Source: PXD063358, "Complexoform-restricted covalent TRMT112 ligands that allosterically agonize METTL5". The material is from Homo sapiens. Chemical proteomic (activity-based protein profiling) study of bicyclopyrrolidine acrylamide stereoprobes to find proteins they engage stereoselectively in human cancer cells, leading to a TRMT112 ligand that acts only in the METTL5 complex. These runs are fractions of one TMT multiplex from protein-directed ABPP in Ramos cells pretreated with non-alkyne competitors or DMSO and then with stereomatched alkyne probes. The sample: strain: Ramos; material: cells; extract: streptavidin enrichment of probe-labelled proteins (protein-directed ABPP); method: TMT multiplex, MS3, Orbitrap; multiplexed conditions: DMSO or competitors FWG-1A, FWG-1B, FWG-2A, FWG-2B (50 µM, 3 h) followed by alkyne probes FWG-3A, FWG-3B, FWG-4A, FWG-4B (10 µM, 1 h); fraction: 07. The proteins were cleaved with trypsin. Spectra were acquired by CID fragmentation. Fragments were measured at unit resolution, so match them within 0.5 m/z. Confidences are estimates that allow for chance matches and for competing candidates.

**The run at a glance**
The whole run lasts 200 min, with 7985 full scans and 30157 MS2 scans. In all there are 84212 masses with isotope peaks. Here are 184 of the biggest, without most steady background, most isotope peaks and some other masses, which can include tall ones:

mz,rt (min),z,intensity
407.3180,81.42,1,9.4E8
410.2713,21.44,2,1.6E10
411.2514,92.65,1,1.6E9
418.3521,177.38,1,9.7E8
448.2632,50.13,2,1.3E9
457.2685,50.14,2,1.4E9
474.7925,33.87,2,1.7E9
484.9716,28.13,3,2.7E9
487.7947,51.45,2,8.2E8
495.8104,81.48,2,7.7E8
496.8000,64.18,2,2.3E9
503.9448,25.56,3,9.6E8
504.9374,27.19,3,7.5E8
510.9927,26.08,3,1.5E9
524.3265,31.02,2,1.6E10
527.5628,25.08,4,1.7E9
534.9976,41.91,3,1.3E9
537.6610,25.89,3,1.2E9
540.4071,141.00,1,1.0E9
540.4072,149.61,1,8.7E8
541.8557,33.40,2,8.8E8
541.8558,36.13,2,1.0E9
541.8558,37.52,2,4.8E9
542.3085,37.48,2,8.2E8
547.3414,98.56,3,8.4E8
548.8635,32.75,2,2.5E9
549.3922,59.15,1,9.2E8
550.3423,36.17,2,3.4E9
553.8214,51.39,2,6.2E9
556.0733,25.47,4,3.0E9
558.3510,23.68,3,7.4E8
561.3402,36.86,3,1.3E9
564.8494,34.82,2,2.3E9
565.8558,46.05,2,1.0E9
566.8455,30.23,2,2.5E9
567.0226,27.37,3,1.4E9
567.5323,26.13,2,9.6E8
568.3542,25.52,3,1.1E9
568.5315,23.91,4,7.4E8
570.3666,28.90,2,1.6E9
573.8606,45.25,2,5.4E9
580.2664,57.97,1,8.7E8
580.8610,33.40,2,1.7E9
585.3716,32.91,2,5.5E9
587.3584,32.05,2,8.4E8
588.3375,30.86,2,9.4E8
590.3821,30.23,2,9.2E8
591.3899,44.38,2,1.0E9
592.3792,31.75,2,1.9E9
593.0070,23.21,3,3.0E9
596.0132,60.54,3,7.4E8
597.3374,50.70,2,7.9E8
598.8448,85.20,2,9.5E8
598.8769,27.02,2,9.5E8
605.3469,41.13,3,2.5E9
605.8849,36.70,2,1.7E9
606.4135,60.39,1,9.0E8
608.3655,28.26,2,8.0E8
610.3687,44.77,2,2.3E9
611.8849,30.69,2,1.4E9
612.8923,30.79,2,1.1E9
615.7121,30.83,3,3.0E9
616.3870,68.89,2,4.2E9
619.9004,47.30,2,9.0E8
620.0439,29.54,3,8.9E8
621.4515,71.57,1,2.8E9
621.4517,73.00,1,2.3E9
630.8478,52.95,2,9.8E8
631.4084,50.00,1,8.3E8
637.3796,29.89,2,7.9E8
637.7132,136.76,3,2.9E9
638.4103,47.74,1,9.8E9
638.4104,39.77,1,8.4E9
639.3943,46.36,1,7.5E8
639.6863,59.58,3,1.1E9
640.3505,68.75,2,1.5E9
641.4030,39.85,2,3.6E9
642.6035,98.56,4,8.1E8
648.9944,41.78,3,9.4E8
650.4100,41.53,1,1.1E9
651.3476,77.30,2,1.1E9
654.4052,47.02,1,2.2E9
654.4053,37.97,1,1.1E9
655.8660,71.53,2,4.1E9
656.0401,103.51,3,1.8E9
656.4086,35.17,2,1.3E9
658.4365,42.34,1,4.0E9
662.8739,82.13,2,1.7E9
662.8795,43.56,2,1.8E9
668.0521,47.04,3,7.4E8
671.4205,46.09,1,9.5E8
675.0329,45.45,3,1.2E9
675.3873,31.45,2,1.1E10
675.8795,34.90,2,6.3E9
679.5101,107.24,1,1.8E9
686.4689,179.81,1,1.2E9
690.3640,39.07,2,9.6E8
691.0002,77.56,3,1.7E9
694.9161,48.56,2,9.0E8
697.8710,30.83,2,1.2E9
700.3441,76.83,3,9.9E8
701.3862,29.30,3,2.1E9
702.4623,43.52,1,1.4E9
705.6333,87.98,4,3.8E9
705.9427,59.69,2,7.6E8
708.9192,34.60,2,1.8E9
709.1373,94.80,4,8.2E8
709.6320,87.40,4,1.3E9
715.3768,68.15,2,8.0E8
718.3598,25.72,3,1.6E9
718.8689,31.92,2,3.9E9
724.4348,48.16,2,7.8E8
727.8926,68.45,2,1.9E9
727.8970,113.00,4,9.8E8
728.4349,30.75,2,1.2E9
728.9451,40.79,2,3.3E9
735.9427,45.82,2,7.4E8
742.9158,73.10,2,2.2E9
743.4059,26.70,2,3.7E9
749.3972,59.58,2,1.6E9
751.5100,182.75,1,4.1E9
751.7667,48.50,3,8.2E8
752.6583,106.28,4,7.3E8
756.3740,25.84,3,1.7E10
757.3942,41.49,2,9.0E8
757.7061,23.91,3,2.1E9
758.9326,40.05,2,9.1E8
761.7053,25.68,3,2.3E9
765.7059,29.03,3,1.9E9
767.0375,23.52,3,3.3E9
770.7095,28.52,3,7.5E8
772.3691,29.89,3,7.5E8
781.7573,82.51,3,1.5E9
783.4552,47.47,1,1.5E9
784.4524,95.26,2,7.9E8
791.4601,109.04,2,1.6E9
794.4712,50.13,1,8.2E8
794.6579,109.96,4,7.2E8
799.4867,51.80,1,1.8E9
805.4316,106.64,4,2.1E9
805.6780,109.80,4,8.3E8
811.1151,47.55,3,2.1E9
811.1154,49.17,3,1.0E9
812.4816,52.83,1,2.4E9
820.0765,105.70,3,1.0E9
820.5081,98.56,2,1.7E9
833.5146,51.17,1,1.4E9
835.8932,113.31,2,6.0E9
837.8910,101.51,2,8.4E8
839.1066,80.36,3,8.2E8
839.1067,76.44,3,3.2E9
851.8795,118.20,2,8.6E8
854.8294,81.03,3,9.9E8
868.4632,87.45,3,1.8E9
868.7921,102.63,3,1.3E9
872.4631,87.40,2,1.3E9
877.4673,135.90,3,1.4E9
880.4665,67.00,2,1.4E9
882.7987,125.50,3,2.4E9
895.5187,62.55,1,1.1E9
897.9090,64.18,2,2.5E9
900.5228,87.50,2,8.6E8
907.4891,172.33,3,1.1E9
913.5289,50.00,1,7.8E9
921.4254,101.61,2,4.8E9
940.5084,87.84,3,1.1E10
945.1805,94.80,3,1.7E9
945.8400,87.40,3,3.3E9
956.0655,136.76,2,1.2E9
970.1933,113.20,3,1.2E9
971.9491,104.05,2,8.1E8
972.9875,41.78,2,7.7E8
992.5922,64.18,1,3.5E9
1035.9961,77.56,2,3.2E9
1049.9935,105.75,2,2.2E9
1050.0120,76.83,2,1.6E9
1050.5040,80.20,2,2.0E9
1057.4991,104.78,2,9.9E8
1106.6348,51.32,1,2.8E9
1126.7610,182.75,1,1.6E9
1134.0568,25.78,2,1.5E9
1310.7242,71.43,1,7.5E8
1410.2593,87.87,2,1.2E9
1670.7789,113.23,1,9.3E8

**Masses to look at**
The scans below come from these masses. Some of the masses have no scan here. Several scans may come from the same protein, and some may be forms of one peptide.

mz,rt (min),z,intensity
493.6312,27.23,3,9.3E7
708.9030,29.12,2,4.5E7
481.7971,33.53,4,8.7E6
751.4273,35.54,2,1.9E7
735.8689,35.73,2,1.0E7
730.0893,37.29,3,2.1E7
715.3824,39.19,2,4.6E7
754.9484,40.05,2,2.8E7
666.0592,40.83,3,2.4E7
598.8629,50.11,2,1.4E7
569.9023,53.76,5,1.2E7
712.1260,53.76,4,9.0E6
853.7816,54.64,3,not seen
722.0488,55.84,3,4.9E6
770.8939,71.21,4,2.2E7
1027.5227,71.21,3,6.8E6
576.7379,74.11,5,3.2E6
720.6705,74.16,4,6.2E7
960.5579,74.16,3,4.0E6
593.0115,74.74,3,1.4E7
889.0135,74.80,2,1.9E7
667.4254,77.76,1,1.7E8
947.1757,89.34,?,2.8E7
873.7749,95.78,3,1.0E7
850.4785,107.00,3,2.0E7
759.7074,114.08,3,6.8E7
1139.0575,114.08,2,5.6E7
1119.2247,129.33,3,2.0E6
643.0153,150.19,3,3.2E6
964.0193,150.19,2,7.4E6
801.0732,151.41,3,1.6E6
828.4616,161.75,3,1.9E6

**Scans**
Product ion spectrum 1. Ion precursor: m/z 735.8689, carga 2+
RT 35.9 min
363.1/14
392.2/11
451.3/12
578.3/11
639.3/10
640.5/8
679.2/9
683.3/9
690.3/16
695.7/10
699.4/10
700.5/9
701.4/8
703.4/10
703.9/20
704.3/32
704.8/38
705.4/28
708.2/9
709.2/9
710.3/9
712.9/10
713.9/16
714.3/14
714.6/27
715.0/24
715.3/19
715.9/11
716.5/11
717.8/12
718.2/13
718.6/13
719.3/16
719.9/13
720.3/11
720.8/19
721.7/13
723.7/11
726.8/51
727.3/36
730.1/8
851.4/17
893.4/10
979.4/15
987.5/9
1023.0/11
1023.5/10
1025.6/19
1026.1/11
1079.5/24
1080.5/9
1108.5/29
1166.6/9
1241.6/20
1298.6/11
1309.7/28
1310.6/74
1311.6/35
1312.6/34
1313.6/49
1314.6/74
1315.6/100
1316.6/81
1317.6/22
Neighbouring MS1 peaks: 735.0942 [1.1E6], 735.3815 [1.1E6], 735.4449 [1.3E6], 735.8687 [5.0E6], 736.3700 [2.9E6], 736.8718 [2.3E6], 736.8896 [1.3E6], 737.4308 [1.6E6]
Fragment annotation: 363.1 = y3 +STR | 893.4 = y7 | 1079.5 = y8 +W | 392.2 = b1 +(+304.21)-S | 578.3 = b2 +W | 851.4 = b4 +C(+57.02)I | 979.4 = b5 +Q | 1108.5 = b6 +E | 715.3 = y6-H2O | 710.3 = a3 | 726.8 = parent-H2O²⁺ | 1080.5 = y8 iso1
Top candidate: (+304.21)-SWC(+57.02)IQESTR
How sure: 98%

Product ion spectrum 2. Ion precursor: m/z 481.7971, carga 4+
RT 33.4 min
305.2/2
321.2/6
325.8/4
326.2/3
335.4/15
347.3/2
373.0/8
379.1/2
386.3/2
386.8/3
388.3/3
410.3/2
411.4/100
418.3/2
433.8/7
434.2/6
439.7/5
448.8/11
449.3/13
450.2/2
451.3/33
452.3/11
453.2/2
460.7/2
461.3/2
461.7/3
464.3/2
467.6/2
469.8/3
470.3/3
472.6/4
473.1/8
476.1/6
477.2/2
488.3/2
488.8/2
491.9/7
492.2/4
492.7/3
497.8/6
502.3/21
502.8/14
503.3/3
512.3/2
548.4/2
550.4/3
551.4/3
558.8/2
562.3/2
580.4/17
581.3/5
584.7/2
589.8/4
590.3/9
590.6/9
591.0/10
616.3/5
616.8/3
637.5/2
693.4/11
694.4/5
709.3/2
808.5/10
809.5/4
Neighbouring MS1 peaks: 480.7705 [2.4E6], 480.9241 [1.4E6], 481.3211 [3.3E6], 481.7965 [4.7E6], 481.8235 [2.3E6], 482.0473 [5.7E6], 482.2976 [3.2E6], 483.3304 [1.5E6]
Fragment annotation: 451.3 = y1 +K(+304.21) | 580.4 = y2 +E | 693.4 = y3 +L | 808.5 = y4 +D | 461.3 = y5²⁺ +L | 502.3 = b3²⁺ +(+304.21)-EK(+304.21)H | 616.3 = b5²⁺ +LD | 411.4 = b5³⁺ | 562.3 = y2-H2O | 452.3 = y1 iso1 | 581.3 = y2 iso1 | 694.4 = y3 iso1 | 809.5 = y4 iso1
Top candidate: (+304.21)-EK(+304.21)HLDLEK(+304.21)
How sure: 99%

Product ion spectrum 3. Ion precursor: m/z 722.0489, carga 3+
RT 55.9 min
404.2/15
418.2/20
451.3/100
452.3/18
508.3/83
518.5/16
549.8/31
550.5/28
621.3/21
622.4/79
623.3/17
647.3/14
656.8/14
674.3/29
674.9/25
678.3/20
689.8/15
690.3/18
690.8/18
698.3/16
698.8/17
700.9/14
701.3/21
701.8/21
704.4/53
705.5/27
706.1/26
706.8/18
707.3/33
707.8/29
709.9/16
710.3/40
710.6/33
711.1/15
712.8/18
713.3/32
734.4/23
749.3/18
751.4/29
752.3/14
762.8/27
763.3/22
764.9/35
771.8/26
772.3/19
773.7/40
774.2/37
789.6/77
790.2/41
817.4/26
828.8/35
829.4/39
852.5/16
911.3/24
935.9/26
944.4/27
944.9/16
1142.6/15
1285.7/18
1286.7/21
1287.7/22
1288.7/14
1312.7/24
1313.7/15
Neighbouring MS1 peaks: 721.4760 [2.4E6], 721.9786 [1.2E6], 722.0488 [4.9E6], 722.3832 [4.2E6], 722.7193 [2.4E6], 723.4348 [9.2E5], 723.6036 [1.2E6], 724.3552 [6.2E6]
Fragment annotation: 451.3 = y1 +K(+304.21) | 508.3 = y2 +G | 622.4 = y3 +N | 751.4 = y4 +E | 852.5 = y5 +T | 674.3 = y10²⁺ | 944.4 = y15²⁺ | 817.4 = b7 | 1142.6 = b10 +PEV | 1312.7 = b12 +GL | 656.8 = b12²⁺ | 707.3 = b13²⁺ +T | 771.8 = b14²⁺ +E | 829.4 = b15²⁺ +N | 698.3 = b13-H2O²⁺ | 452.3 = y1 iso1 | 623.3 = y3 iso1 | 752.3 = y4 iso1 | 1313.7 = b12 iso1
Top candidate: LYGAQFHPEVGLTENGK(+304.21)
How sure: 99%

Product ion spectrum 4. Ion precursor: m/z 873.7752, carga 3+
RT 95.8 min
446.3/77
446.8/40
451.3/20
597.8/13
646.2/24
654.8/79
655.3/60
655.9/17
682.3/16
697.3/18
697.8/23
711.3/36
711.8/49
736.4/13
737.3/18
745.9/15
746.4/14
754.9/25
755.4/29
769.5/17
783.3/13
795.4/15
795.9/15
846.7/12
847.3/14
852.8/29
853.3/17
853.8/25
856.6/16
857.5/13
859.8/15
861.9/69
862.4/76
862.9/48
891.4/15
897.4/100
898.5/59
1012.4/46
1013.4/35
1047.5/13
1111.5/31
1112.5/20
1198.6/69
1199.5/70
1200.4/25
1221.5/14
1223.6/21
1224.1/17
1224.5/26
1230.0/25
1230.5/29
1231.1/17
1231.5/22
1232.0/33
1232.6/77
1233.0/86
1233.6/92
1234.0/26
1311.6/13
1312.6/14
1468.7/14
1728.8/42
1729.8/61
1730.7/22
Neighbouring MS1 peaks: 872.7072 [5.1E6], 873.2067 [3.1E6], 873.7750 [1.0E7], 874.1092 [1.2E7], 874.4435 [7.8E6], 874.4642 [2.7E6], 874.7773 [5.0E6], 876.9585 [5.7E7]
Fragment annotation: 682.3 = y5 | 783.3 = y6 +T | 897.4 = y7 +N | 1012.4 = y8 +D | 1111.5 = y9 +V | 1198.6 = y10 +S | 1311.6 = y11 +I | 1728.8 = y15 | 891.4 = b5 | 446.3 = b5²⁺ | 1047.5 = b7 +GV | 597.8 = b8²⁺ +F | 654.8 = b9²⁺ +N | 711.8 = b10²⁺ +I | 755.4 = b11²⁺ +S | 862.4 = b13²⁺ +VD | 1223.6 = b19²⁺ | 745.9 = b11-H2O²⁺ | 795.4 = b12-H2O²⁺ | 898.5 = y7 iso1 | 1013.4 = y8 iso1 | 1112.5 = y9 iso1
Top candidate: (+304.21)-SVREDGVFNISVDNTC(+57.02)SLFR
How sure: 99%

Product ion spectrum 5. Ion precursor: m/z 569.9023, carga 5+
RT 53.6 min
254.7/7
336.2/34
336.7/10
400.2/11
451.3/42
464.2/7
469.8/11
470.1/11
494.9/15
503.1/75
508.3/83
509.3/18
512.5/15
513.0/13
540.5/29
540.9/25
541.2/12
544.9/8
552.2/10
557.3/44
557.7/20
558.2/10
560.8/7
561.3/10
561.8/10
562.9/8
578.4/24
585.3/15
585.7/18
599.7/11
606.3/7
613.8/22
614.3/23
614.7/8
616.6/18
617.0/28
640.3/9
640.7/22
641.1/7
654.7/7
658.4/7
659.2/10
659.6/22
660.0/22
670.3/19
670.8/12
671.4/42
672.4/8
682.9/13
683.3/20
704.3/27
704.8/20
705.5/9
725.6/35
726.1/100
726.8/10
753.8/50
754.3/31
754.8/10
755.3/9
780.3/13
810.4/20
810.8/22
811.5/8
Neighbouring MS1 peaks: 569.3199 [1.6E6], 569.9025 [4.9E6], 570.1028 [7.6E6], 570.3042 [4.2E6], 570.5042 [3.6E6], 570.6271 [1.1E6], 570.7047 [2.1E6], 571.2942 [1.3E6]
Fragment annotation: 451.3 = y1 +K(+304.21) | 508.3 = y2 +G | 254.7 = y2²⁺ | 671.4 = y3 +Y | 336.2 = y3²⁺ | 557.3 = y8²⁺ | 670.3 = y10²⁺ +IL | 614.3 = b3 +(+304.21)-DGH | 654.7 = b9²⁺ | 704.3 = b10²⁺ +V | 753.8 = b11²⁺ +V | 503.1 = b11³⁺ | 810.4 = b12²⁺ +I | 726.1 = b18³⁺ | 509.3 = y2 iso1 | 672.4 = y3 iso1
Top candidate: (+304.21)-DGHHHYEGAVVILDAGAQYGK(+304.21)
How sure: 99%

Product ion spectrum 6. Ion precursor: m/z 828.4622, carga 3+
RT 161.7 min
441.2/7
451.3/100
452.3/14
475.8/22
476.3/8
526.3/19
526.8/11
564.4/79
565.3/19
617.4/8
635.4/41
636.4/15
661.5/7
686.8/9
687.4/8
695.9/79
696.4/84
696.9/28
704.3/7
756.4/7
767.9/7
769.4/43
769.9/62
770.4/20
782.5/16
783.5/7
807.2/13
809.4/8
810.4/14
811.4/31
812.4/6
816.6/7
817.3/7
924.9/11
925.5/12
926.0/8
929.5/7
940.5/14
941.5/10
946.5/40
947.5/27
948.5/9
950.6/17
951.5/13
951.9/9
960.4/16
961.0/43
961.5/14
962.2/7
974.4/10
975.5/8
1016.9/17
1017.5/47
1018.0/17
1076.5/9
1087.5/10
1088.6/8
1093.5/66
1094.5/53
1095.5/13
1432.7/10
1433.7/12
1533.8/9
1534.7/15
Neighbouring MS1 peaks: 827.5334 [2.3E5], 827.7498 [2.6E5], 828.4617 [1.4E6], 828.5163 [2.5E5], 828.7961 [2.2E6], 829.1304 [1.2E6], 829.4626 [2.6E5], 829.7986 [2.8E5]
Fragment annotation: 451.3 = y1 +K(+304.21) | 564.4 = y2 +I | 635.4 = y3 +A | 782.5 = y4 +F | 950.6 = y6 +PA | 475.8 = y6²⁺ | 526.3 = y7²⁺ +T | 696.4 = y10²⁺ +PLE | 769.9 = y11²⁺ +F | 704.3 = b6 | 946.5 = b8 +EI | 1093.5 = b9 +F | 1432.7 = b12 +PLE | 1533.8 = b13 +T | 767.9 = b13²⁺ | 924.9 = b16²⁺ +PAF | 961.0 = b17²⁺ +A | 1017.5 = b18²⁺ +I | 929.5 = b8-NH3 | 1076.5 = b9-NH3 | 452.3 = y1 iso1 | 565.3 = y2 iso1 | 636.4 = y3 iso1 | 783.5 = y4 iso1 | 947.5 = b8 iso1 | 1094.5 = b9 iso1
Top candidate: ELFVQSEIFPLETPAFAIK(+304.21)
How sure: 99%

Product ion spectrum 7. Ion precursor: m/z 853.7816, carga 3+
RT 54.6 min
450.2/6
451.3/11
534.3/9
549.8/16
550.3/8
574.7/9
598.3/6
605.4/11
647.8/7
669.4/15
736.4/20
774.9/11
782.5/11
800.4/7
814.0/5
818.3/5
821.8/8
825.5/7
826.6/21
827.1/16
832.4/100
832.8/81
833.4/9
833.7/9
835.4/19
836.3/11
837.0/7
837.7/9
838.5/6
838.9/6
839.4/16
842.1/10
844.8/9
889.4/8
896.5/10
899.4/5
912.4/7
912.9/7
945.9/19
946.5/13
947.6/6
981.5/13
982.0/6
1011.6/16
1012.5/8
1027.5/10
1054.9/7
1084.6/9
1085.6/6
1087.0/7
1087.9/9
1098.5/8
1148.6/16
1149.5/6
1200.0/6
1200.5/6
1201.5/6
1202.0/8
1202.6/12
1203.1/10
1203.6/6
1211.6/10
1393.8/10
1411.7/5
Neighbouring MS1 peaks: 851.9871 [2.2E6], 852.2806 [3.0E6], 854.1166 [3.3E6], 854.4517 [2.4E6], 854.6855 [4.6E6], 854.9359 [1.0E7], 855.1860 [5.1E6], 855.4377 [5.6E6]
Fragment annotation: 451.3 = y1 +K(+304.21) | 598.3 = y2 +M(+15.99) | 669.4 = y3 +A | 782.5 = y4 +L | 896.5 = y5 +N | 1011.6 = y6 +D | 1148.6 = y7 +H | 574.7 = y7²⁺ | 912.4 = y13²⁺ | 736.4 = b4 | 899.4 = b5 +Y | 1027.5 = b6 +Q | 1098.5 = b7 +A | 549.8 = b7²⁺ | 1211.6 = b8 +L | 1411.7 = b10 +TV | 774.9 = b11²⁺ +H | 832.4 = b12²⁺ +D | 889.4 = b13²⁺ +N | 945.9 = b14²⁺ +L | 981.5 = b15²⁺ +A | 1054.9 = b16²⁺ +M(+15.99) | 647.8 = b9-H2O²⁺ | 1012.5 = y6 iso1 | 1149.5 = y7 iso1
Top candidate: (+304.21)-TSQDYQALTVHDNLAM(+15.99)K(+304.21)
How sure: 99%

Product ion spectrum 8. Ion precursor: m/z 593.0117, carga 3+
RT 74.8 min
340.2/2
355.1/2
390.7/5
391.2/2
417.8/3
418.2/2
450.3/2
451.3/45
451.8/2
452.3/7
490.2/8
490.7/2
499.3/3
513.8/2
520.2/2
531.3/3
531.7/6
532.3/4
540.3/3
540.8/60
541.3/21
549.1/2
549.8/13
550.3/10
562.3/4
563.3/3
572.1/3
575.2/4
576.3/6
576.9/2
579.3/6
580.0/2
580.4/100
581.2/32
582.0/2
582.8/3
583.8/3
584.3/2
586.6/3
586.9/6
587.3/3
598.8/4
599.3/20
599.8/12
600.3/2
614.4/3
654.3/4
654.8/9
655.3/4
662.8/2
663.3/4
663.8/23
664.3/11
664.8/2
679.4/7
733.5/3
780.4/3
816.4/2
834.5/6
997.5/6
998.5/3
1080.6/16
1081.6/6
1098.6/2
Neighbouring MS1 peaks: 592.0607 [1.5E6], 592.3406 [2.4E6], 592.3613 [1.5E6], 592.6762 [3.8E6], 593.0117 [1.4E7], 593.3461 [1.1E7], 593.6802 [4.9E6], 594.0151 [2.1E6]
Fragment annotation: 451.3 = y1 +K(+304.21) | 580.4 = y2 +E | 679.4 = y3 +V | 780.4 = y4 +T | 531.3 = b2 +(+304.21)-IL | 733.5 = b4 +SD | 834.5 = b5 +T | 417.8 = b5²⁺ | 997.5 = b6 +Y | 499.3 = b6²⁺ | 1098.6 = b7 +T | 549.8 = b7²⁺ | 599.3 = b8²⁺ +V | 663.8 = b9²⁺ +E | 562.3 = y2-H2O | 1080.6 = b7-H2O | 540.8 = b7-H2O²⁺ | 654.8 = b9-H2O²⁺ | 581.2 = y2 iso1 | 998.5 = b6 iso1 | 1081.6 = b7-H2O iso1
Top candidate: (+304.21)-ILSDTYTVEK(+304.21)
How sure: 99%

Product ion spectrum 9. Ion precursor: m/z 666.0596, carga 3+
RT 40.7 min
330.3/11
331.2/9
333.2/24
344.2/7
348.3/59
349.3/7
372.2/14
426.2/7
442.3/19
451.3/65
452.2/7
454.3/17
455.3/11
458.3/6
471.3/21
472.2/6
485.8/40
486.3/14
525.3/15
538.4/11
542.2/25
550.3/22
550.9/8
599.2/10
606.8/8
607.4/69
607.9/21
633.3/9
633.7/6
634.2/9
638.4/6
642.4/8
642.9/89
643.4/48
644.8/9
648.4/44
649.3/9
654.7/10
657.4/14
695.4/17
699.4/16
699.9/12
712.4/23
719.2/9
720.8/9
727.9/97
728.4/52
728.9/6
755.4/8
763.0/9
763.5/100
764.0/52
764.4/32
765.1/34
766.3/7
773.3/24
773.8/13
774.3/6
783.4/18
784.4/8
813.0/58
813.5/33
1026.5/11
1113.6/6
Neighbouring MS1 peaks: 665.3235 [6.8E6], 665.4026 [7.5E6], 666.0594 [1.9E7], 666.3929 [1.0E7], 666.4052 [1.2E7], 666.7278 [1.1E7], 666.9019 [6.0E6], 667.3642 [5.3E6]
Fragment annotation: 451.3 = y1 +K(+304.21) | 442.3 = y2²⁺ +K(+304.21) | 550.3 = y4²⁺ +ES | 607.4 = y5²⁺ +N | 642.9 = y6²⁺ +A | 699.4 = y7²⁺ +I | 727.9 = y8²⁺ +G | 763.5 = y9²⁺ +A | 813.0 = y10²⁺ +V | 372.2 = b4 | 471.3 = b5 +V | 542.2 = b6 +A | 599.2 = b7 +G | 712.4 = b8 +I | 783.4 = b9 +A | 1026.5 = b11 +NE | 1113.6 = b12 +S | 773.3 = b13²⁺ +K(+304.21) | 454.3 = b5-NH3 | 525.3 = b6-NH3 | 695.4 = b8-NH3 | 344.2 = a4 | 485.8 = y8³⁺ or y3²⁺ | 452.2 = y1 iso1 | 472.2 = b5 iso1 | 784.4 = b9 iso1
Top candidate: SGNIVAGIANESK(+304.21)K(+304.21)
How sure: 99%

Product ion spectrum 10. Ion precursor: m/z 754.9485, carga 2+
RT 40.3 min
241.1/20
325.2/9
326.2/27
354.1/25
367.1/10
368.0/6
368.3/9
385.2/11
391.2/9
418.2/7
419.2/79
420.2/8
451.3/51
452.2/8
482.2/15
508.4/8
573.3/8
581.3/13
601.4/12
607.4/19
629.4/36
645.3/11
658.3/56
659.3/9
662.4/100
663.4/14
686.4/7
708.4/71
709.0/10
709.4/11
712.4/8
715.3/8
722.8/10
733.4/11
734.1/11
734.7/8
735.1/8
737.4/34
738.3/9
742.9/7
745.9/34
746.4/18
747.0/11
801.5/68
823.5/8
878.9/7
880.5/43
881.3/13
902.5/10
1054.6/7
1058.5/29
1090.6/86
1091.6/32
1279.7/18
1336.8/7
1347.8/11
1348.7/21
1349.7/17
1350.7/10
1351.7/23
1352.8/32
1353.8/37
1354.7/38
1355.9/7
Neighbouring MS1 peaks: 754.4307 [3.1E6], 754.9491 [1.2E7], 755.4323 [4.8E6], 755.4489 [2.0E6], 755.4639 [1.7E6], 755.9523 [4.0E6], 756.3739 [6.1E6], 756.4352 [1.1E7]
Fragment annotation: 451.3 = y1 +K(+304.21) | 607.4 = y3 +GV | 708.4 = y4 +T | 823.5 = y5 +D | 880.5 = y6 +G | 1090.6 = y8 +PI | 419.2 = b1 +(+304.21)-N | 629.4 = b3 +PI | 686.4 = b4 +G | 801.5 = b5 +D | 902.5 = b6 +T | 1058.5 = b8 +GV | 391.2 = a1 | 601.4 = a3 | 745.9 = parent-H2O²⁺ | 420.2 = b1 iso1 | 452.2 = y1 iso1 | 881.3 = y6 iso1 | 1091.6 = y8 iso1
Top candidate: (+304.21)-NPIGDTGVK(+304.21)
How sure: 99%

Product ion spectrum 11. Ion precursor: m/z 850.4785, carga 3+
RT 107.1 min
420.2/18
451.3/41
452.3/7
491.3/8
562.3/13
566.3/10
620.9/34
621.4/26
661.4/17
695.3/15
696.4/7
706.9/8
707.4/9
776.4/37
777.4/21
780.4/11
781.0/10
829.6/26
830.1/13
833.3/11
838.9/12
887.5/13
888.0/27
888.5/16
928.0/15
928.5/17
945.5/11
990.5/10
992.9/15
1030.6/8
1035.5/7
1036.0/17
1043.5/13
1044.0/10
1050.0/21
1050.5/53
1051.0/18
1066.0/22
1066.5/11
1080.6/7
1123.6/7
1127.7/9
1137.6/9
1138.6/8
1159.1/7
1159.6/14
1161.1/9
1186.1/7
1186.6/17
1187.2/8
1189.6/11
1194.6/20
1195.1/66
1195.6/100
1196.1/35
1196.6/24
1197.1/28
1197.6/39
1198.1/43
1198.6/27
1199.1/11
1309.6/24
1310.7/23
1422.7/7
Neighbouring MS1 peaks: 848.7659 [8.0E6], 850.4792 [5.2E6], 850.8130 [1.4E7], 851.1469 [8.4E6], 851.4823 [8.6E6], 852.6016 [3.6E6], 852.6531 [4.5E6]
Fragment annotation: 451.3 = y1 +K(+304.21) | 566.3 = y2 +D | 695.3 = y3 +E | 1127.7 = y4 +K(+304.21) | 620.9 = y5²⁺ +L | 707.4 = y7²⁺ +GD | 780.4 = y8²⁺ +F | 888.0 = y10²⁺ +TL | 1030.6 = y13²⁺ +AVD | 1066.0 = y14²⁺ +A | 420.2 = b1 +(+304.21)-D | 491.3 = b2 +A | 562.3 = b3 +A | 661.4 = b4 +V | 776.4 = b5 +D | 990.5 = b7 +TL | 1137.6 = b8 +F | 1194.6 = b9 +G | 1309.6 = b10 +D | 1422.7 = b11 +L | 928.5 = b12²⁺ +K(+304.21) | 1050.5 = b14²⁺ +ED | 452.3 = y1 iso1 | 696.4 = y3 iso1 | 777.4 = b5 iso1 | 1310.7 = b10 iso1
Top candidate: (+304.21)-DAAVDTLFGDLK(+304.21)EDK(+304.21)
How sure: 99%

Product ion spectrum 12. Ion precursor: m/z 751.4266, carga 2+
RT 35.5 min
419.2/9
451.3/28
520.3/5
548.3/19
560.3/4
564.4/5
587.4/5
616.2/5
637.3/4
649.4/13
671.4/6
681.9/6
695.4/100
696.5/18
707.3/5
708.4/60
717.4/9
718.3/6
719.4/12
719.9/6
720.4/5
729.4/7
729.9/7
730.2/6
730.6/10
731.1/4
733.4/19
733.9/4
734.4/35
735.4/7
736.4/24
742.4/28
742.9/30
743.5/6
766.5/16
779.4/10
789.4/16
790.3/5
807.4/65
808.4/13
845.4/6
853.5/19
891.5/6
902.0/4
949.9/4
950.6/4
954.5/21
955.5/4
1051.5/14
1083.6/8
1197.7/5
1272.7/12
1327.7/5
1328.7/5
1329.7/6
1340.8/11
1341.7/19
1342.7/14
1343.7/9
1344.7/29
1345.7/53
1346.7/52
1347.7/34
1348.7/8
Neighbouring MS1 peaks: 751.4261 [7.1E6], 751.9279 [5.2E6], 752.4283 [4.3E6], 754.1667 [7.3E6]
Fragment annotation: 451.3 = y1 +K(+304.21) | 695.4 = y3 +PF | 766.5 = y4 +A | 853.5 = y5 +S | 954.5 = y6 +T | 1083.6 = y7 +E | 419.2 = b1 +(+304.21)-N | 548.3 = b2 +E | 649.4 = b3 +T | 736.4 = b4 +S | 807.4 = b5 +A | 1051.5 = b7 +PF | 719.4 = b4-NH3 | 789.4 = b5-H2O | 520.3 = a2 | 708.4 = a4 | 779.4 = a5 | 742.4 = parent-H2O²⁺ | 696.5 = y3 iso1 | 808.4 = b5 iso1 | 955.5 = y6 iso1
Top candidate: (+304.21)-NETSAPFK(+304.21)
How sure: 90%

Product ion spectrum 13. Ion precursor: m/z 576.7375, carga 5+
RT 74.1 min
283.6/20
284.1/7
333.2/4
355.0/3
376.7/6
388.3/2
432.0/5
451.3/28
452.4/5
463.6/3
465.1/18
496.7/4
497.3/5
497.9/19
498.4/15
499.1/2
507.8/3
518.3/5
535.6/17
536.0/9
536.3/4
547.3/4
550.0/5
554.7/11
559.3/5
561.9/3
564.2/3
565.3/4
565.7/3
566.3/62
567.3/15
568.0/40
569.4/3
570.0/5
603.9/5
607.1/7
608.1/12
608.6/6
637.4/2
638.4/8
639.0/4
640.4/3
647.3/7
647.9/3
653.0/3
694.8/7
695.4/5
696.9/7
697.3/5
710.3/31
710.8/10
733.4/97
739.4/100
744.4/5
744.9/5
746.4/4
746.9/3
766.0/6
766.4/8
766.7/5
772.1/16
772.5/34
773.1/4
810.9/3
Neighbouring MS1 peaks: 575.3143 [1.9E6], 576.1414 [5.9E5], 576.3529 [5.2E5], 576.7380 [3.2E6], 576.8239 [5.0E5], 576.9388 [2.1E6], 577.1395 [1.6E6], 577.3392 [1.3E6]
Fragment annotation: 451.3 = y1 +K(+304.21) | 566.3 = y2 +D | 283.6 = y2²⁺ | 710.3 = b14³⁺ | 739.4 = b15³⁺ +S | 772.5 = b16³⁺ +V | 452.4 = y1 iso1 | 567.3 = y2 iso1
Top candidate: (+304.21)-GLQK(+304.21)EEVVLLTHGDSVDK(+304.21)
How sure: 99%

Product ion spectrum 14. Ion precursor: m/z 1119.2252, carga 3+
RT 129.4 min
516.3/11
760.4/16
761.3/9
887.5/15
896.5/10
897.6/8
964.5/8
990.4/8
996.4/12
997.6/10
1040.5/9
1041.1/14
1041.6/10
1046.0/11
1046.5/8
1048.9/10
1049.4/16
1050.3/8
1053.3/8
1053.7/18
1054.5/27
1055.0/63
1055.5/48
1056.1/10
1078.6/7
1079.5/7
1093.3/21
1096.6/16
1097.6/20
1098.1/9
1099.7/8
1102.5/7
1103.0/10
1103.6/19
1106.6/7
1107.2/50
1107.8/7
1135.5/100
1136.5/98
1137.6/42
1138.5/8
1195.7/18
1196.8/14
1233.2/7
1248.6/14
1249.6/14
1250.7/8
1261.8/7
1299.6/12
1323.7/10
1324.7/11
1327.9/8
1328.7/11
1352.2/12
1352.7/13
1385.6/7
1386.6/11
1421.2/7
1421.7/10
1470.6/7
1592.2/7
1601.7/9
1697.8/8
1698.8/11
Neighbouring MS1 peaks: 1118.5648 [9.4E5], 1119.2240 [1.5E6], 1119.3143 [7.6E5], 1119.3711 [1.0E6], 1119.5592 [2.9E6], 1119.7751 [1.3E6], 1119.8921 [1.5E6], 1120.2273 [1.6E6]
Fragment annotation: 516.3 = y4 | 760.4 = y6 +ED | 1135.5 = y9 +PYD | 1248.6 = y10 +I | 1385.6 = y11 +H | 887.5 = y14²⁺ +DSW | 896.5 = b5 | 1096.6 = b7 +TV | 1195.7 = b8 +V | 1323.7 = b9 +Q | 1697.8 = b13 | 1055.0 = b16²⁺ +SWH | 1421.2 = b22²⁺ | 1078.6 = b7-H2O | 761.3 = y6 iso1 | 1196.8 = b8 iso1 | 1249.6 = y10 iso1
Top candidate: (+304.21)-ILSYDTVVQTTGDSWHIPYDEDLVER
How sure: 90%

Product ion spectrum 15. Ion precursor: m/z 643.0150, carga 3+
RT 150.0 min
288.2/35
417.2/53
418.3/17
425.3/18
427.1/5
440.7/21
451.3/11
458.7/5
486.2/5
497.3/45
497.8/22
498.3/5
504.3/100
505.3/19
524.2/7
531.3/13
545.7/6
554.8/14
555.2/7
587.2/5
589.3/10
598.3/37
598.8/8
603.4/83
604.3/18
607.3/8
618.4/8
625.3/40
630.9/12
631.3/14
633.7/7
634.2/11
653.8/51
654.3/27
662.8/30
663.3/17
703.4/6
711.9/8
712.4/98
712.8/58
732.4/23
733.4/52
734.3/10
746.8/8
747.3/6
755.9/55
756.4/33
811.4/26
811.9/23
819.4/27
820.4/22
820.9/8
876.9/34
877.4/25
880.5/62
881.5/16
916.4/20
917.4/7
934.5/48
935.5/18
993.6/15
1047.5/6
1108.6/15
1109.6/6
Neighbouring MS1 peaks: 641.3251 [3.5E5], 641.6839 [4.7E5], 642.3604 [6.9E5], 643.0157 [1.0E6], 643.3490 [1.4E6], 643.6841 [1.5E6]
Fragment annotation: 288.2 = y2 +LR | 417.2 = y3 +E | 504.3 = y4 +S | 603.4 = y5 +V | 732.4 = y6 +E | 819.4 = y7 +S | 934.5 = y8 +D | 1047.5 = y9 +L | 524.2 = y9²⁺ | 531.3 = b2 +(+304.21)-LL | 618.4 = b3 +S | 733.4 = b4 +D | 880.5 = b5 +F | 993.6 = b6 +L | 1108.6 = b7 +D | 554.8 = b7²⁺ | 662.8 = b9²⁺ +SE | 712.4 = b10²⁺ +V | 876.9 = b13²⁺ +SEL | 486.2 = y4-H2O | 916.4 = y8-H2O | 458.7 = y8-H2O²⁺ | 545.7 = b7-H2O²⁺ | 653.8 = b9-H2O²⁺ | 703.4 = b10-H2O²⁺ | 811.4 = b12-H2O²⁺ | 755.9 = b11²⁺ or y13²⁺ | 505.3 = y4 iso1 | 604.3 = y5 iso1 | 734.3 = b4 iso1 | 881.5 = b5 iso1 | 935.5 = y8 iso1 | 1109.6 = b7 iso1
Top candidate: (+304.21)-LLSDFLDSEVSELR
How sure: 99%

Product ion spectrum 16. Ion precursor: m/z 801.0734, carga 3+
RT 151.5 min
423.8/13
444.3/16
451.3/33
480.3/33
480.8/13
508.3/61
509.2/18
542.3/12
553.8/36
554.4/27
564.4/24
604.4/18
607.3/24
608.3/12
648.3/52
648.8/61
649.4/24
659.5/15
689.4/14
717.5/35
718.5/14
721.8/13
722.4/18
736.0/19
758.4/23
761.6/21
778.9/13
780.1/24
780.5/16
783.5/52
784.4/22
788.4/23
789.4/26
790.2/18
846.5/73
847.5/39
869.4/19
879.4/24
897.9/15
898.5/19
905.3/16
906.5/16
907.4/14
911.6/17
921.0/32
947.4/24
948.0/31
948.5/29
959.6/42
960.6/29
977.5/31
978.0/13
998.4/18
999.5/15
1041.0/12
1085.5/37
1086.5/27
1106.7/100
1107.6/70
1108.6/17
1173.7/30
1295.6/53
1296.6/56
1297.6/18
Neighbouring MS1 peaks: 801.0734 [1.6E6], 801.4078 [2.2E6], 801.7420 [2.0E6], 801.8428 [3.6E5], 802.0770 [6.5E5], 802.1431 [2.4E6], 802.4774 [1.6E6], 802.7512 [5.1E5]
Fragment annotation: 508.3 = y3 +WM(+15.99)R | 607.3 = y4 +V | 869.4 = y6 +DF | 998.4 = y7 +E | 1085.5 = y8 +S | 1295.6 = y10 +PL | 648.3 = y10²⁺ | 721.8 = y11²⁺ +M(+15.99) | 778.9 = y12²⁺ +L | 604.4 = b3 +(+304.21)-ADL | 717.5 = b4 +L | 846.5 = b5 +E | 959.6 = b6 +L | 1106.7 = b7 +M(+15.99) | 898.5 = b13²⁺ | 948.0 = b14²⁺ +V | 1041.0 = b15²⁺ +W | 509.2 = y3 iso1 | 608.3 = y4 iso1 | 718.5 = b4 iso1 | 847.5 = b5 iso1 | 960.6 = b6 iso1 | 1086.5 = y8 iso1 | 1107.6 = b7 iso1
Top candidate: (+304.21)-ADLLELM(+15.99)PLSEDFVWM(+15.99)R
How sure: 99%

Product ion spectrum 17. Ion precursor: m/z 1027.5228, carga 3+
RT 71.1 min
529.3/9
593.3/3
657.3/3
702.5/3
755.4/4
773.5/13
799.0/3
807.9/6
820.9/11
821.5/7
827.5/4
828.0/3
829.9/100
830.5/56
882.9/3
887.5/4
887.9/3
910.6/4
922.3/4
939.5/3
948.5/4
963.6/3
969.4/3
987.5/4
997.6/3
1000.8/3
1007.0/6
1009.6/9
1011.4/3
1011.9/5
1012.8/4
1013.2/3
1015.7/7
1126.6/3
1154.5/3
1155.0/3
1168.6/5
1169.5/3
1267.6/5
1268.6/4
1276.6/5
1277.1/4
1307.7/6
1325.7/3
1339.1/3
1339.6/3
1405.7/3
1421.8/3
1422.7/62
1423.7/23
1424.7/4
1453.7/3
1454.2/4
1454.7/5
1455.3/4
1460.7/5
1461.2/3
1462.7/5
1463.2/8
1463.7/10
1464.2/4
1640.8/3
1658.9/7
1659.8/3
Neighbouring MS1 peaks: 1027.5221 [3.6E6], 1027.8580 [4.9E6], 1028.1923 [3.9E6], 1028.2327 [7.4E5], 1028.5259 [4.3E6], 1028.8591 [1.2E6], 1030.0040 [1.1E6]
Fragment annotation: 529.3 = y4 | 593.3 = y10²⁺ | 1658.9 = y15 | 829.9 = y15²⁺ | 1339.1 = y24²⁺ | 702.5 = b4 | 910.6 = b6 +AH | 997.6 = b7 +S | 1307.7 = b9 +FY | 1422.7 = b10 +N(+0.98) | 948.5 = b15²⁺ | 1276.6 = b21²⁺ | 1168.6 = y10-NH3 | 820.9 = y15-H2O²⁺ | 773.5 = b5 or y6 | 1169.5 = y10-NH3 iso1 | 1423.7 = b10 iso1 | 1659.8 = y15 iso1
Top candidate: (+304.21)-VINAAHSFYN(+0.98)GTTTLPISDEDRTPR
How sure: 98%

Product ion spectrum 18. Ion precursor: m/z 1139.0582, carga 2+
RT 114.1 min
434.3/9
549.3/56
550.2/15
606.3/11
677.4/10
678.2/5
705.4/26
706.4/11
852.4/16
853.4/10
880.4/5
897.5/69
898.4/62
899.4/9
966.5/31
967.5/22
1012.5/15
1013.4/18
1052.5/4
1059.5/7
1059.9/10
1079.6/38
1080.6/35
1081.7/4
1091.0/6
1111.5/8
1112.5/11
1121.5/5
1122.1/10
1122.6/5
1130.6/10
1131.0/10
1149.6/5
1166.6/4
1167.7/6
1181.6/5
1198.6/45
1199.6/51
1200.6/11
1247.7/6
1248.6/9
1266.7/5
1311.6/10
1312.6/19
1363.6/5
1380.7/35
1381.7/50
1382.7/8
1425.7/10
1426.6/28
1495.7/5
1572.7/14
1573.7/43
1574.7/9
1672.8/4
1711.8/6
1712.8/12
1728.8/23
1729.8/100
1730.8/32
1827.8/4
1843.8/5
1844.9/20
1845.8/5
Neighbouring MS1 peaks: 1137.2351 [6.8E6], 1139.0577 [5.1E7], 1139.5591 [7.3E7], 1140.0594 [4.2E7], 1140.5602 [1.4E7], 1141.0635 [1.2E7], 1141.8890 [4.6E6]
Compared with scan 4, the neutral mass is about 342.20 Da lighter. Recurring here: that scan's y7, y8, y9, y10, y11 and y15. Shifted by that mass: that scan's b5 to 549.3 (b2 here), b7 to 705.4 (b4 here).
Fragment annotation: 897.5 = y7 | 1012.5 = y8 +D | 1111.5 = y9 +V | 1198.6 = y10 +S | 1311.6 = y11 +I | 1425.7 = y12 +N | 1572.7 = y13 +F | 1728.8 = y15 +GV | 1843.8 = y16 +D | 434.3 = b1 +(+304.21)-E | 549.3 = b2 +D | 606.3 = b3 +G | 705.4 = b4 +V | 852.4 = b5 +F | 966.5 = b6 +N | 1079.6 = b7 +I | 1166.6 = b8 +S | 1380.7 = b10 +VD | 880.4 = y7-NH3 | 1181.6 = y10-NH3 | 1711.8 = y15-NH3 | 1149.6 = b8-NH3 | 1247.7 = b9-H2O | 1248.6 = b9-NH3 | 1363.6 = b10-NH3 | 677.4 = a4 | 1131.0 = parent-NH3²⁺ | 550.2 = b2 iso1 | 706.4 = b4 iso1 | 853.4 = b5 iso1 | 967.5 = b6 iso1
Top candidate: (+304.21)-EDGVFNISVDNTC(+57.02)SLFR
How sure: 99%

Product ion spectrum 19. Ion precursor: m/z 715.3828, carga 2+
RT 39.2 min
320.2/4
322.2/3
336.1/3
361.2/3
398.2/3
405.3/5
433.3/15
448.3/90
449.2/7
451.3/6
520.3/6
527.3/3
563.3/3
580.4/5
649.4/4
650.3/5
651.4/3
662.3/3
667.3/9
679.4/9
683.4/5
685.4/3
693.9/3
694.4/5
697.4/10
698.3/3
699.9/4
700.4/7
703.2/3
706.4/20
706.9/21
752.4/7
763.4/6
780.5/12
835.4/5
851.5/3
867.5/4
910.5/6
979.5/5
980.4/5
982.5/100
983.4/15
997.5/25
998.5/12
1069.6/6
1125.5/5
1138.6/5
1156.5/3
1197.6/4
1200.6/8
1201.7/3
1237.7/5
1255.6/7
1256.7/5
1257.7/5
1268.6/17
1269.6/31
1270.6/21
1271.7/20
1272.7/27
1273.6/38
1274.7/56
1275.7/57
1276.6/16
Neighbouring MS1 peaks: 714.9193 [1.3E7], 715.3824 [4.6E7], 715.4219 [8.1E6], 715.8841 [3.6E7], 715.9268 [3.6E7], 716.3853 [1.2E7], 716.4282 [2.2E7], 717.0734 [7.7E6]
Fragment annotation: 361.2 = y3 +SVR | 448.3 = y4 +S | 563.3 = y5 +D | 910.5 = y8 +FLS | 997.5 = y9 +S | 433.3 = b1 +(+304.21)-Q | 520.3 = b2 +S | 667.3 = b3 +F | 780.5 = b4 +L | 867.5 = b5 +S | 982.5 = b6 +D | 1069.6 = b7 +S | 1156.5 = b8 +S | 1255.6 = b9 +V | 979.5 = y9-H2O | 980.4 = y9-NH3 | 649.4 = b3-H2O | 1138.6 = b8-H2O | 1237.7 = b9-H2O | 405.3 = a1 | 752.4 = a4 | 706.4 = parent-H2O²⁺ | 449.2 = y4 iso1 | 983.4 = b6 iso1 | 998.5 = y9 iso1 | 1256.7 = b9 iso1
Top candidate: (+304.21)-QSFLSDSSVR
How sure: 99%

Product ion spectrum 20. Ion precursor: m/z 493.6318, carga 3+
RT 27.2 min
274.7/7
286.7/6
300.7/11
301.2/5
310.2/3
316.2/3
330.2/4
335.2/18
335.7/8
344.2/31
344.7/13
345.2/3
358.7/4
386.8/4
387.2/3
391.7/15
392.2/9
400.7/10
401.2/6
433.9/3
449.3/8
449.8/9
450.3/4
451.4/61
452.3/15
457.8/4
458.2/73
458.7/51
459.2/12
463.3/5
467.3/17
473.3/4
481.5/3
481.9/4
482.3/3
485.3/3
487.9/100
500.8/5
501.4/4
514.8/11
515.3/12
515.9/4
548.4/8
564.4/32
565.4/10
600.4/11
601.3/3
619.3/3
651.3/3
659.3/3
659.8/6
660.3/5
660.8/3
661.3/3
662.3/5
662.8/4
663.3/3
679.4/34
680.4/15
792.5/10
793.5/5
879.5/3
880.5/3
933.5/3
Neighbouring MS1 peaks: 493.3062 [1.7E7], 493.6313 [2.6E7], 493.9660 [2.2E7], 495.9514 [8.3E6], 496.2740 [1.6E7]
Fragment annotation: 451.4 = y1 +K(+304.21) | 564.4 = y2 +I | 679.4 = y3 +D | 792.5 = y4 +L | 879.5 = y5 +S | 463.3 = b2 +(+304.21)-GT | 600.4 = b3 +H | 300.7 = b3²⁺ | 344.2 = b4²⁺ +S | 400.7 = b5²⁺ +L | 458.2 = b6²⁺ +D | 515.3 = b7²⁺ +I | 335.2 = b4-H2O²⁺ | 391.7 = b5-H2O²⁺ | 487.9 = parent-H2O³⁺ | 452.3 = y1 iso1 | 565.4 = y2 iso1 | 601.3 = b3 iso1 | 680.4 = y3 iso1 | 793.5 = y4 iso1
Top candidate: (+304.21)-GTHSLDIK(+304.21)
How sure: 99%

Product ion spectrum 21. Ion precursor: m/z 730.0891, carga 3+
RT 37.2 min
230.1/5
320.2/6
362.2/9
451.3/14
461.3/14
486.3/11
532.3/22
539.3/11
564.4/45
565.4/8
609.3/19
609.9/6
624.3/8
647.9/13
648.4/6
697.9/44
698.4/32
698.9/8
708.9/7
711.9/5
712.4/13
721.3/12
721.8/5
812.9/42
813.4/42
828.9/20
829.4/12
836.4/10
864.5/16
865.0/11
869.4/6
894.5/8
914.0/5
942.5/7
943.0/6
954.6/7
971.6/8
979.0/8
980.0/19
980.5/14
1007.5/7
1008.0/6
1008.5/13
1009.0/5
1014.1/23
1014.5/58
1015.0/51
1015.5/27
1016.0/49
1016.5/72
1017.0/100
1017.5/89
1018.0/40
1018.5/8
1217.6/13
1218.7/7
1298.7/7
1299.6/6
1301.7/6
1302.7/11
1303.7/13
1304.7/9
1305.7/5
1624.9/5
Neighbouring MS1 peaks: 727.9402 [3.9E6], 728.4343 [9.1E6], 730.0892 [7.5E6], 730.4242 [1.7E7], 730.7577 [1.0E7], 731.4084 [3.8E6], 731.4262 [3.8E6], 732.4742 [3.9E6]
Fragment annotation: 451.3 = y1 +K(+304.21) | 564.4 = y2 +L | 894.5 = y5 +QSD | 1217.6 = y8 +PPE | 609.3 = y8²⁺ | 828.9 = y12²⁺ | 864.5 = y13²⁺ +A | 914.0 = y14²⁺ +V | 362.2 = b1 +(+304.21)-G | 461.3 = b2 +V | 532.3 = b3 +A | 971.6 = b7 | 486.3 = b7²⁺ | 647.9 = b10²⁺ +PPE | 712.4 = b11²⁺ +Q | 1624.9 = b13 +SD | 812.9 = b13²⁺ | 869.4 = b14²⁺ +L | 721.8 = y10-H2O²⁺ | 954.6 = b7-NH3 | 565.4 = y2 iso1 | 1218.7 = y8 iso1
Top candidate: (+304.21)-GVAPVSRPPEQSDLK(+304.21)
How sure: 99%

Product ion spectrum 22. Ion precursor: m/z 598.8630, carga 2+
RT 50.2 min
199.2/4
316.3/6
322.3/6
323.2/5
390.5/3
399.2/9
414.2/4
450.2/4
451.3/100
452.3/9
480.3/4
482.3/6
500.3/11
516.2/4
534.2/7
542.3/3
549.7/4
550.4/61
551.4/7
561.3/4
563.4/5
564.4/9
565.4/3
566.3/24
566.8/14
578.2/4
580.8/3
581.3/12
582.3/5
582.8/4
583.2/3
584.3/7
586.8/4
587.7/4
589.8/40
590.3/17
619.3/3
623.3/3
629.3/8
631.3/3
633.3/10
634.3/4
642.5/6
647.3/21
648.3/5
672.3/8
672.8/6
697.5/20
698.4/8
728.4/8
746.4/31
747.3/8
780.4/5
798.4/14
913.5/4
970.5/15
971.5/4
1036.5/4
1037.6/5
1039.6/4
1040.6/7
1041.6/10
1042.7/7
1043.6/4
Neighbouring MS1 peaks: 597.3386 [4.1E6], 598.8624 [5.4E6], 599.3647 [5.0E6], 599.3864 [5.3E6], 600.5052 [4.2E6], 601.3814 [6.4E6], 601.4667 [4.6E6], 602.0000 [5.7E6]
Fragment annotation: 451.3 = y1 +K(+304.21) | 550.4 = y2 +V | 697.5 = y3 +F | 798.4 = y4 +T | 913.5 = y5 +D | 970.5 = y6 +G | 542.3 = y7²⁺ +I | 399.2 = b4 | 500.3 = b5 +T | 647.3 = b6 +F | 746.4 = b7 +V | 780.4 = y4-H2O | 482.3 = b5-H2O | 629.3 = b6-H2O | 728.4 = b7-H2O | 199.2 = a2 | 589.8 = parent-H2O²⁺ | 452.3 = y1 iso1 | 551.4 = y2 iso1 | 648.3 = b6 iso1 | 698.4 = y3 iso1 | 747.3 = b7 iso1 | 971.5 = y6 iso1
Top candidate: IIGDTFVK(+304.21)
How sure: 99%

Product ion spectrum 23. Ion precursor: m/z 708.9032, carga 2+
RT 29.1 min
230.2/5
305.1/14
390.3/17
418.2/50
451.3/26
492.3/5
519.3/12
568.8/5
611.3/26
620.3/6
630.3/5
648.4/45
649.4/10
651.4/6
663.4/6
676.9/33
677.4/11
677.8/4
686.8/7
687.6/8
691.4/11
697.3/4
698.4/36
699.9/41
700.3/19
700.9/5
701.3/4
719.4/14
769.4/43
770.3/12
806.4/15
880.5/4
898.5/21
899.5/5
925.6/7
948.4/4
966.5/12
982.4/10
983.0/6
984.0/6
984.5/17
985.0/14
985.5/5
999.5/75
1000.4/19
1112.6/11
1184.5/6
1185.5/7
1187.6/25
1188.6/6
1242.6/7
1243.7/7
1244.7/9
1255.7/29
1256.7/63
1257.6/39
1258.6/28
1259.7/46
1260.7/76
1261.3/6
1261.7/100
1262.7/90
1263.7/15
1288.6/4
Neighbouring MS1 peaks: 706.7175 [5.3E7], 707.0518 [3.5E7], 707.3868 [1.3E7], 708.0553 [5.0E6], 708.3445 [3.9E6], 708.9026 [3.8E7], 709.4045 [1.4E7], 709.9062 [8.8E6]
Fragment annotation: 451.3 = y1 +K(+304.21) | 611.3 = y2 +C(+57.02) | 698.4 = y3 +S | 769.4 = y4 +A | 898.5 = y5 +E | 999.5 = y6 +T | 418.2 = b1 +(+304.21)-L | 519.3 = b2 +T | 648.4 = b3 +E | 719.4 = b4 +A | 806.4 = b5 +S | 966.5 = b6 +C(+57.02) | 880.5 = y5-H2O | 982.4 = y6-NH3 | 630.3 = b3-H2O | 948.4 = b6-H2O | 390.3 = a1 | 620.3 = a3 | 691.4 = a4 | 699.9 = parent-H2O²⁺ | 649.4 = b3 iso1 | 770.3 = y4 iso1 | 899.5 = y5 iso1 | 1000.4 = y6 iso1
Top candidate: (+304.21)-LTEASC(+57.02)K(+304.21)
How sure: 99%

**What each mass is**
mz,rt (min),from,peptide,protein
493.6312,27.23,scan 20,(+304.21)-GTHSLDIK(+304.21),NARF
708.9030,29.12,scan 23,(+304.21)-LTEASC(+57.02)K(+304.21),NLRP7
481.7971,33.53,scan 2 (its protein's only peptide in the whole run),(+304.21)-EK(+304.21)HLDLEK(+304.21),ADK (rests on one peptide)
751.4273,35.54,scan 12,(+304.21)-NETSAPFK(+304.21),EPRS1
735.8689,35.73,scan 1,(+304.21)-SWC(+57.02)IQESTR,TMEM131L
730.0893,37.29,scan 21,(+304.21)-GVAPVSRPPEQSDLK(+304.21),TMEM131L
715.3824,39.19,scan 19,(+304.21)-QSFLSDSSVR,NLRP7
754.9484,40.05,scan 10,(+304.21)-NPIGDTGVK(+304.21),NLRP7
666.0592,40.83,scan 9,SGNIVAGIANESK(+304.21)K(+304.21),GMPS
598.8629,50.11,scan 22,IIGDTFVK(+304.21),GMPS
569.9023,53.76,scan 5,(+304.21)-DGHHHYEGAVVILDAGAQYGK(+304.21),GMPS
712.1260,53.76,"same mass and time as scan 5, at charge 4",(+304.21)-DGHHHYEGAVVILDAGAQYGK(+304.21),GMPS
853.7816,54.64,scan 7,(+304.21)-TSQDYQALTVHDNLAM(+15.99)K(+304.21),NCAPG
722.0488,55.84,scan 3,LYGAQFHPEVGLTENGK(+304.21),GMPS
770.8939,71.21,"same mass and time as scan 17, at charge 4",(+304.21)-VINAAHSFYN(+0.98)GTTTLPISDEDRTPR,GMPS
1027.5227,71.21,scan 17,(+304.21)-VINAAHSFYN(+0.98)GTTTLPISDEDRTPR,GMPS
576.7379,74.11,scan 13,(+304.21)-GLQK(+304.21)EEVVLLTHGDSVDK(+304.21),GMPS
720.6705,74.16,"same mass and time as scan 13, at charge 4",(+304.21)-GLQK(+304.21)EEVVLLTHGDSVDK(+304.21),GMPS
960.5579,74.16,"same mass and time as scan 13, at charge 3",(+304.21)-GLQK(+304.21)EEVVLLTHGDSVDK(+304.21),GMPS
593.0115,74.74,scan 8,(+304.21)-ILSDTYTVEK(+304.21),HAUS4
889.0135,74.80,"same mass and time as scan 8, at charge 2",(+304.21)-ILSDTYTVEK(+304.21),HAUS4
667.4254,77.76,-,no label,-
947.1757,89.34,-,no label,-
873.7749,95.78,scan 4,(+304.21)-SVREDGVFNISVDNTC(+57.02)SLFR,GMPS
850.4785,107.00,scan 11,(+304.21)-DAAVDTLFGDLK(+304.21)EDK(+304.21),NARF
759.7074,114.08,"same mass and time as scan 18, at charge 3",(+304.21)-EDGVFNISVDNTC(+57.02)SLFR,GMPS
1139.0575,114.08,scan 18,(+304.21)-EDGVFNISVDNTC(+57.02)SLFR,GMPS
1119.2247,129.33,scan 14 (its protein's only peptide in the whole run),(+304.21)-ILSYDTVVQTTGDSWHIPYDEDLVER,PRORP (rests on one peptide)
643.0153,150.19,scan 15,(+304.21)-LLSDFLDSEVSELR,NCAPG
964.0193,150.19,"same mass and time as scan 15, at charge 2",(+304.21)-LLSDFLDSEVSELR,NCAPG
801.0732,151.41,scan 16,(+304.21)-ADLLELM(+15.99)PLSEDFVWM(+15.99)R,HAUS4
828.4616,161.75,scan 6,ELFVQSEIFPLETPAFAIK(+304.21),GMPS

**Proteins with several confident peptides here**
- Scans 1 and 21: 2 peptides of Transmembrane protein 131-like (TMEM131L, A2VDJ0). These scans cover residues 1224-1238 and 1257-1265 of its 1609 residues.
- Scans 3, 4, 5, 6, 9, 13, 17, 18 and 22: 9 peptides of GMP synthase [glutamine-hydrolyzing] (GMPS, P49915). These scans cover residues 19-39, 47-65, 122-159, 170-200, 296-320 and 339-346 of its 693 residues.
- Scans 7 and 15: 2 peptides of Condensin complex subunit 3 (NCAPG, Q9BPX3). These scans cover residues 695-708 and 817-833 of its 1015 residues.
- Scans 8 and 16: 2 peptides of HAUS augmin-like complex subunit 4 (HAUS4, Q9H6D7). These scans cover residues 145-161 and 286-295 of its 363 residues.
- Scans 10, 19 and 23: 3 peptides of NACHT, LRR and PYD domains-containing protein 7 (NLRP7, Q8WX94). These scans cover residues 684-693, 830-836 and 856-864 of its 980 residues.
- Scans 11 and 20: 2 peptides of Nuclear prelamin A recognition factor (NARF, Q9UHQ1). These scans cover residues 272-286 and 448-455 of its 456 residues.